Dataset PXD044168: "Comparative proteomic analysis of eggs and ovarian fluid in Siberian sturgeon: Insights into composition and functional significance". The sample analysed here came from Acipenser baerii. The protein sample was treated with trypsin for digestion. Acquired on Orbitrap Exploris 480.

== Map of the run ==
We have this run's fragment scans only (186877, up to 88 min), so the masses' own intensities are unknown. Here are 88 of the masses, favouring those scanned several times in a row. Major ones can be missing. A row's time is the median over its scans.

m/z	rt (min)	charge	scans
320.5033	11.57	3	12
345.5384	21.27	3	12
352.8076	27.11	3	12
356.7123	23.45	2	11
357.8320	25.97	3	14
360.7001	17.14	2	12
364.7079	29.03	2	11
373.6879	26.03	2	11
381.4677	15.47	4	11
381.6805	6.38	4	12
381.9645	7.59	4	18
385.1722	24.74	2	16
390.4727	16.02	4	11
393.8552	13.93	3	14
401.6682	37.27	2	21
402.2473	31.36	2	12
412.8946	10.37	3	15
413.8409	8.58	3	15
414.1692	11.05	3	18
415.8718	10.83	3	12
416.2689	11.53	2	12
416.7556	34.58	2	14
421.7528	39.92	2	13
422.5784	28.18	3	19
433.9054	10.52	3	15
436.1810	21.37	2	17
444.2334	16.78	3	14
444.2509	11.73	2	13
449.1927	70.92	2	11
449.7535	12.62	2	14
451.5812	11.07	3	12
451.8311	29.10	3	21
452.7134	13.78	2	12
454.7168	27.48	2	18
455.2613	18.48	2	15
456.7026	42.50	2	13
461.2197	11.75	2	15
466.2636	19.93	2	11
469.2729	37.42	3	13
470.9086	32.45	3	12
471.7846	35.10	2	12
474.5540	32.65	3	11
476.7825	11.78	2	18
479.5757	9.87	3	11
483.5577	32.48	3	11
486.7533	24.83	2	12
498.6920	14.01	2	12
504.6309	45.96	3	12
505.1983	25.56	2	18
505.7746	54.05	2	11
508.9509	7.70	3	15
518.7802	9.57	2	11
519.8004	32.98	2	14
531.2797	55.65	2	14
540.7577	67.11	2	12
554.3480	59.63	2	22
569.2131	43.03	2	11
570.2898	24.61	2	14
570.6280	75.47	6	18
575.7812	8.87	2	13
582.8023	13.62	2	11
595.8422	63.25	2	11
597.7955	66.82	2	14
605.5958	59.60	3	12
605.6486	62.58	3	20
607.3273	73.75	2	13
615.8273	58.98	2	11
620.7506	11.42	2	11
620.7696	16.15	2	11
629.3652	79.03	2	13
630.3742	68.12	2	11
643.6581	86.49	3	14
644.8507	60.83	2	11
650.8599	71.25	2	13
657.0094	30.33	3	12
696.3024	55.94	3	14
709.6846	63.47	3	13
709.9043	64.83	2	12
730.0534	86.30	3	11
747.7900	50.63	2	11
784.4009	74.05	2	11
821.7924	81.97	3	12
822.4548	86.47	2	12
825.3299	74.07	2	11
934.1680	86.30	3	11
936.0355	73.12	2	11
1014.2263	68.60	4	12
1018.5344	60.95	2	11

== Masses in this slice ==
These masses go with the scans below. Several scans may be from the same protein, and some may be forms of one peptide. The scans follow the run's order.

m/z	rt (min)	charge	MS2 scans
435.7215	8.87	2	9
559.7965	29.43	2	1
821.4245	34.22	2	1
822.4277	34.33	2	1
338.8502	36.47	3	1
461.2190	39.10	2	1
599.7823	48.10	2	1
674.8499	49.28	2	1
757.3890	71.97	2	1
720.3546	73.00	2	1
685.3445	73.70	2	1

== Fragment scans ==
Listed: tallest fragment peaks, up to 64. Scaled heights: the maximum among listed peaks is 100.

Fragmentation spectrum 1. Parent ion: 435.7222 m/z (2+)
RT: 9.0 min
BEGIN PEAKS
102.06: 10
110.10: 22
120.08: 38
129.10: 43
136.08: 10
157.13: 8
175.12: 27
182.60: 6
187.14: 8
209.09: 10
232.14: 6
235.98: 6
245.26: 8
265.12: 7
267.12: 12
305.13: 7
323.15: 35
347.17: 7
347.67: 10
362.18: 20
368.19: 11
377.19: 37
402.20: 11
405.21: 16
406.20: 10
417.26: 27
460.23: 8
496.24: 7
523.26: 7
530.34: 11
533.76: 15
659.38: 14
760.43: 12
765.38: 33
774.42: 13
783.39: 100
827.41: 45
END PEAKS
Annotation: 136.08 [imm. Y]; 175.12 [y1+]; 232.14 [y2+]; 265.12 [b2+]; 417.26 [y4+]
Possible sequences:
  TYGMGKGR via the M+1 peak (confidence 0.70)
  something else (confidence 0.30)
Protein: UDP-glucose 6-dehydrogenase (EOD39_6744, A0A444U956, Acipenser ruthenus), if the peptide is right

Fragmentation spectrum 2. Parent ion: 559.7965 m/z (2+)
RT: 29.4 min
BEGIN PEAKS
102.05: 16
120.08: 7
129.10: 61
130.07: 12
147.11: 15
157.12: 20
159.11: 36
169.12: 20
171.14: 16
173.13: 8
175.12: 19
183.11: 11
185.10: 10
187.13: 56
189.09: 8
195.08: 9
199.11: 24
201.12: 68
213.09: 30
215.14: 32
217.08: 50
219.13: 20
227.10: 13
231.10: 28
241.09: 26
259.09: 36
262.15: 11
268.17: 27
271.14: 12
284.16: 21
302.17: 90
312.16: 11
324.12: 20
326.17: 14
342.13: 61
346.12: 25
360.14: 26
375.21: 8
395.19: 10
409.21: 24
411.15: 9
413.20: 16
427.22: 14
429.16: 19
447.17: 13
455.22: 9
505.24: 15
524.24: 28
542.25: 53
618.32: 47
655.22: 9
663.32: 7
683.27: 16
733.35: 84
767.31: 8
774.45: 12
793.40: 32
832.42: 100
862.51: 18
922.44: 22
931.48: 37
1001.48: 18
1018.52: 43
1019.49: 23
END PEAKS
Annotation: 102.05 [imm. E]; 175.12 [y1+]; 262.15 [y2+]; 268.17 [b3-H2O+]; 505.24 [y4+]; 618.32 [y5+]; 733.35 [y6+]; 832.42 [y7+]; 931.48 [y8+]; 1001.48 [y9-NH3+]; 1018.52 [y9+]
Possible sequences:
  VSVVDLNESR via the M+1 peak (confidence 0.99)
Protein: UDP-glucose 6-dehydrogenase (EOD39_6744, A0A444U956, Acipenser ruthenus)

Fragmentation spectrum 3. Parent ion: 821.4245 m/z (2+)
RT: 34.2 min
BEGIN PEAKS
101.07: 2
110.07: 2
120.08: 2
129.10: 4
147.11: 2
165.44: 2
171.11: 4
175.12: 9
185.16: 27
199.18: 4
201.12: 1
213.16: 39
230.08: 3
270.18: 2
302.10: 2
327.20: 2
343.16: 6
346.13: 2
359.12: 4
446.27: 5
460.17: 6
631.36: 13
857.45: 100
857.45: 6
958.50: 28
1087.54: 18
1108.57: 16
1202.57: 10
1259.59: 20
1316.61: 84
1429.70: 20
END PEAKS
Annotation: 101.07 [imm. Q]; 171.11 [int IG]; 175.12 [y1+]; 185.16 [a2+]; 213.16 [b2+]; 230.08 [int GGD]; 302.10 [int GDE]; 343.16 [int IGGD]; 346.13 [int DET]; 359.12 [int GGDE]; 446.27 [y4+]; 631.36 [y6+]; 857.45 [y8+]; 958.50 [y9+]; 1087.54 [y10+]; 1202.57 [y11+]; 1259.59 [y12+]; 1316.61 [y13+]; 1429.70 [y14+]
Possible sequences:
  VLIGGDETPEGQSAIR (confidence 0.99)
Protein: UDP-glucose 6-dehydrogenase (EOD39_6744, A0A444U956, Acipenser ruthenus)

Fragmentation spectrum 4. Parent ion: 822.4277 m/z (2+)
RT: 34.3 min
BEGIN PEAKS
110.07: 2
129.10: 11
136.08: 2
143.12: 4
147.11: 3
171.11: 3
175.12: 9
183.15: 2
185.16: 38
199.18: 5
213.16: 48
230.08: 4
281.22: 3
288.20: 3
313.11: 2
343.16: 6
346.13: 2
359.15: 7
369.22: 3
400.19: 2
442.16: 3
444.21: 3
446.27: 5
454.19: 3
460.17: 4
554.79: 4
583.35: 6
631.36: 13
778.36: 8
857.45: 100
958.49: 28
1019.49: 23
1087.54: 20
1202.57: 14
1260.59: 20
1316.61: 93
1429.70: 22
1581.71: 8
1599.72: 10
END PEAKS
Annotation: 143.12 [int IG-CO]; 171.11 [int IG]; 175.12 [y1+]; 185.16 [a2+]; 213.16 [b2+]; 230.08 [int GGD]; 288.20 [y2+]; 343.16 [int IGGD]; 346.13 [int DET]; 446.27 [y4+]; 631.36 [y6+]; 857.45 [y8+]; 958.49 [y9+]; 1087.54 [y10+]; 1202.57 [y11+]; 1316.61 [y13+]; 1429.70 [y14+]
Possible sequences:
  VLIGGDETPEGQSAIR via the M+2 peak (confidence 0.99)
Protein: UDP-glucose 6-dehydrogenase (EOD39_6744, A0A444U956, Acipenser ruthenus)

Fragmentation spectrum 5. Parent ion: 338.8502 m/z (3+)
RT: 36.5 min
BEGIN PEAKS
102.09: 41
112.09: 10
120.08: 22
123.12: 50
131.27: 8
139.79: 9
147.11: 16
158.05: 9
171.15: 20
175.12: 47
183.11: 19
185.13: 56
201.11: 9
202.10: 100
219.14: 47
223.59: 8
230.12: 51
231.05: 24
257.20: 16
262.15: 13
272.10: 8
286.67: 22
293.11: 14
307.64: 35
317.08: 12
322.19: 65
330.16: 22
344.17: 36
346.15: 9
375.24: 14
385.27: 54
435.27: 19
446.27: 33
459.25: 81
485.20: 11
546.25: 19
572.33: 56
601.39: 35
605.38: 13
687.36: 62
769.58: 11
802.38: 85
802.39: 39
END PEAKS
Annotation: 112.09 [imm. R-NH3]; 120.08 [imm. F]; 175.12 [y1+]; 286.67 [y4++]; 322.19 [y2+]; 459.25 [y3+]; 572.33 [y4+]; 687.36 [y5+]; 802.38 [y6+]
Possible sequences:
  VLDDLHFR (confidence 0.99)
Protein: UDP-glucose 6-dehydrogenase (EOD39_6744, A0A444U956, Acipenser ruthenus)

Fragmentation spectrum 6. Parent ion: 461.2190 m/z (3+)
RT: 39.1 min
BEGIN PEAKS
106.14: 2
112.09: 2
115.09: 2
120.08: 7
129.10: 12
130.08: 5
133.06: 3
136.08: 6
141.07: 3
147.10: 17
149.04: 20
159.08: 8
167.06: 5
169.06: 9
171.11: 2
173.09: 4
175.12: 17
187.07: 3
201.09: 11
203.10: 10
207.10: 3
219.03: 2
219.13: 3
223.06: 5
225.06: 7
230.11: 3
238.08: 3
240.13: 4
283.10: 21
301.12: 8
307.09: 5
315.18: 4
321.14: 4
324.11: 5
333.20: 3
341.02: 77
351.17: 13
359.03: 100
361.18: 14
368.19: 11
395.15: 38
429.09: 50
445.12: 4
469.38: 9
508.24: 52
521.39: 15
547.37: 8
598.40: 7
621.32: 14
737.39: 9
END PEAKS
Annotation: none made
Possible sequences: unassigned

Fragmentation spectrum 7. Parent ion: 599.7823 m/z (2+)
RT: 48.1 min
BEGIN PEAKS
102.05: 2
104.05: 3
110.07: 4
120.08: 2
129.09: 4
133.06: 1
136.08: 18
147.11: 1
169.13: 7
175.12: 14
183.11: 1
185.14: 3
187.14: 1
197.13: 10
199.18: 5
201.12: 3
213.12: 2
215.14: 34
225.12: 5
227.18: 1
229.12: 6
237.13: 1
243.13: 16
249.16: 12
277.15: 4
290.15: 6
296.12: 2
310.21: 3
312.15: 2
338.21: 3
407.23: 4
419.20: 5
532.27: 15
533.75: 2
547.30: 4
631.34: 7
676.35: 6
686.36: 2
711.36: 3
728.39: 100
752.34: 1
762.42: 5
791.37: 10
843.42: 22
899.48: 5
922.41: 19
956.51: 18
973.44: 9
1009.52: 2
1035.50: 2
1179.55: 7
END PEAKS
Annotation: 104.05 [imm. M]; 136.08 [imm. Y]; 175.12 [y1+]; 249.16 [a2+]; 277.15 [b2+]; 547.30 [y5+]; 676.35 [y6+]; 791.37 [y7+]; 922.41 [y8+]; 1035.50 [y9+]
Possible sequences:
  YLMDEGAMLR (confidence 0.95)
Protein: UDP-glucose 6-dehydrogenase (EOD39_6744, A0A444U956, Acipenser ruthenus)

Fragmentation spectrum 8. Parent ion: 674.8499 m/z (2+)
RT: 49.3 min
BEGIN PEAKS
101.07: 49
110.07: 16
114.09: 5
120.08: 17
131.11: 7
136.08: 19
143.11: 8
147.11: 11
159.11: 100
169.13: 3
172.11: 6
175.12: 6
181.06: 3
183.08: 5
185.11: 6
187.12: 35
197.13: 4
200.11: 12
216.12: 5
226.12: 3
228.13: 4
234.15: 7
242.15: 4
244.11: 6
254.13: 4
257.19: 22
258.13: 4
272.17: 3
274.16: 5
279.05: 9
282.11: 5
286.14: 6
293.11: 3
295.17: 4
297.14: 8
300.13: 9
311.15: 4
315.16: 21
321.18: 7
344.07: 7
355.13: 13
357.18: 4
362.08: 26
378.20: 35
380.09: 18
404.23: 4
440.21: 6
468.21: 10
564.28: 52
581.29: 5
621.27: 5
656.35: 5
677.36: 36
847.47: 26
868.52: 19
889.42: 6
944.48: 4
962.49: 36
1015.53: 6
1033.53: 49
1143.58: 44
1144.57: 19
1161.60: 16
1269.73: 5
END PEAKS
Annotation: 101.07 [imm. Q]; 159.11 [a2+]; 228.13 [int VQ]; 234.15 [y2+]; 244.11 [int WG]; 286.14 [int DGL]; 321.18 [y3+]; 378.20 [y4+]; 564.28 [y5+]; 677.36 [y6+]; 847.47 [y8+]; 944.48 [y9-H2O+]; 962.49 [y9+]; 1015.53 [y10-H2O+]; 1033.53 [y10+]; 1143.58 [y11-H2O+]; 1144.57 [y11-NH3+]; 1161.60 [y11+]
Possible sequences:
  SVQADGLLWGSSK via the M+1 peak (confidence 0.99)
Protein: a variant or close relative of Elongation factor 1-delta (EOD39_9168, A0A444U1I1, Acipenser ruthenus)

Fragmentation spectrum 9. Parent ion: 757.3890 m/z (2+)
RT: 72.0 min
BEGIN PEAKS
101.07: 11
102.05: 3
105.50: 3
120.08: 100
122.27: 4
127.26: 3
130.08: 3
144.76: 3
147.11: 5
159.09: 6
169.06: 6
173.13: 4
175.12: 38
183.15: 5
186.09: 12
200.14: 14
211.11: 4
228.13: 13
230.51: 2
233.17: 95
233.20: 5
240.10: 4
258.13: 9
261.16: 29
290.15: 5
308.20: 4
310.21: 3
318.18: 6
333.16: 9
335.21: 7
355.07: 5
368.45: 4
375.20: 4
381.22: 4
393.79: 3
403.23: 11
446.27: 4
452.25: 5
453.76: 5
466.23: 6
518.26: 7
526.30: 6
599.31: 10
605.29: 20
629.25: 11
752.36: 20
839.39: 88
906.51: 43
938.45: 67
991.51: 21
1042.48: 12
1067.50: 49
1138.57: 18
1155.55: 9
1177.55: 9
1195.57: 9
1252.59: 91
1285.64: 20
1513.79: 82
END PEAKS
Annotation: 120.08 [imm. F]; 175.12 [y1+]; 200.14 [a2+]; 211.11 [b2-NH3+]; 228.13 [b2+]; 375.20 [b3+]; 446.27 [y4+]; 839.39 [b7+]; 991.51 [y9+]; 1067.50 [b9+]; 1138.57 [y10+]; 1285.64 [y11+]
Possible sequences:
  NLFFSTEIDSAIR via the M+1 peak (confidence 0.98)
Protein: UDP-glucose 6-dehydrogenase (EOD39_6744, A0A444U956, Acipenser ruthenus)

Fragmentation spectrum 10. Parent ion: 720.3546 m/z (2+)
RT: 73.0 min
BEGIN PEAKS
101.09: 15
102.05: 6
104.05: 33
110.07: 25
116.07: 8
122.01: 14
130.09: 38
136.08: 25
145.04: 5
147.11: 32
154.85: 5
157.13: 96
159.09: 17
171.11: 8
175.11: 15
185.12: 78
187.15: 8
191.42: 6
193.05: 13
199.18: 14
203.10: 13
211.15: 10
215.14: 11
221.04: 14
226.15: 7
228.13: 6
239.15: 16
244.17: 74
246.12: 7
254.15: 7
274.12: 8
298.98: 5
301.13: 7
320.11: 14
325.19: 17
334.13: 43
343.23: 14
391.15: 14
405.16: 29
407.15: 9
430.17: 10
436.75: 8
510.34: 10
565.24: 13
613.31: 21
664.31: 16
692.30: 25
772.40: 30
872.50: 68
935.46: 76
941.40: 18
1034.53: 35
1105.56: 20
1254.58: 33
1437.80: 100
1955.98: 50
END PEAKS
Annotation: 130.09 [y1-NH3+]; 136.08 [imm. Y]; 147.11 [y1+]; 159.09 [imm. W]; 226.15 [y2-H2O+]; 244.17 [y2+]; 320.11 [int C[Methylthio]AV]; 334.13 [b3+]; 343.23 [y3+]; 405.16 [b4+]; 407.15 [int YEN]; 430.17 [int ENW]; 772.40 [y6+]; 935.46 [y7+]; 1034.53 [y8+]; 1105.56 [y9+]; 1254.58 [y10+]
Possible sequences:
  ALC[Methylthio]AVYENWVPK via the M+1 peak (confidence 0.90)
Protein: UDP-glucose 6-dehydrogenase (EOD39_6744, A0A444U956, Acipenser ruthenus)

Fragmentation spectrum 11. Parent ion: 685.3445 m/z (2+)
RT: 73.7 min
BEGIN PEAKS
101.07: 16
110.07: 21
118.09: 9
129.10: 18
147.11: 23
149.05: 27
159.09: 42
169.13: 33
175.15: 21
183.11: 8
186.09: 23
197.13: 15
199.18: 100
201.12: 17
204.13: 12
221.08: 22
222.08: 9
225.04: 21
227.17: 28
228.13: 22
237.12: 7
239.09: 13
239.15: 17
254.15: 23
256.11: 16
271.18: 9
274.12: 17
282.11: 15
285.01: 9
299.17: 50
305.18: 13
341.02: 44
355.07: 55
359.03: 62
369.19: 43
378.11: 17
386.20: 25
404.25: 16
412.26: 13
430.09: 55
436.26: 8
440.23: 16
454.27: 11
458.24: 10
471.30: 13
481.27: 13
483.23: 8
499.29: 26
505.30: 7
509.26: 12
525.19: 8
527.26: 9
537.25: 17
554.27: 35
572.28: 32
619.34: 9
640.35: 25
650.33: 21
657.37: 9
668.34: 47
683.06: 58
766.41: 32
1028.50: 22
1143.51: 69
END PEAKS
Annotation: 129.10 [y1-H2O+]; 199.18 [a2+]; 204.13 [y2+]; 305.18 [y3+]; 404.25 [y4+]; 505.30 [y5+]; 619.34 [y6+]; 766.41 [y7+]; 1028.50 [y9+]; 1143.51 [y10+]
Possible sequences:
  IIDC[Methylthio]LFNTVTGK (confidence 0.99)
Protein: UDP-glucose 6-dehydrogenase (EOD39_6744, A0A444U956, Acipenser ruthenus)

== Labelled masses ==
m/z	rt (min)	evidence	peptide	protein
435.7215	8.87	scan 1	TYGMGKGR via the M+1 peak (uncertain)	UDP-glucose 6-dehydrogenase (A0A444U956), if the peptide is right
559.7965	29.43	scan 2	VSVVDLNESR via the M+1 peak	UDP-glucose 6-dehydrogenase (A0A444U956)
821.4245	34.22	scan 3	VLIGGDETPEGQSAIR	UDP-glucose 6-dehydrogenase (A0A444U956)
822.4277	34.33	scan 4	VLIGGDETPEGQSAIR via the M+2 peak	UDP-glucose 6-dehydrogenase (A0A444U956)
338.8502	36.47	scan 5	VLDDLHFR	UDP-glucose 6-dehydrogenase (A0A444U956)
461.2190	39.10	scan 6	unassigned	-
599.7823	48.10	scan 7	YLMDEGAMLR	UDP-glucose 6-dehydrogenase (A0A444U956)
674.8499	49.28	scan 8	SVQADGLLWGSSK via the M+1 peak	a variant or close relative of Elongation factor 1-delta (A0A444U1I1)
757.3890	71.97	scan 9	NLFFSTEIDSAIR via the M+1 peak	UDP-glucose 6-dehydrogenase (A0A444U956)
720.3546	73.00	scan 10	ALC[Methylthio]AVYENWVPK via the M+1 peak	UDP-glucose 6-dehydrogenase (A0A444U956)
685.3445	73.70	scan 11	IIDC[Methylthio]LFNTVTGK	UDP-glucose 6-dehydrogenase (A0A444U956)

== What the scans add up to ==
- Scans 2, 3, 4, 5, 7, 9, 10 and 11: 7 peptides of UDP-glucose 6-dehydrogenase (EOD39_6744, A0A444U956, Acipenser ruthenus). These scans cover residues 1418-1427, 1454-1466, 1598-1625, 1738-1749, 1776-1785 and 1866-1873 of its 1916 residues. Scan 1 may belong here too.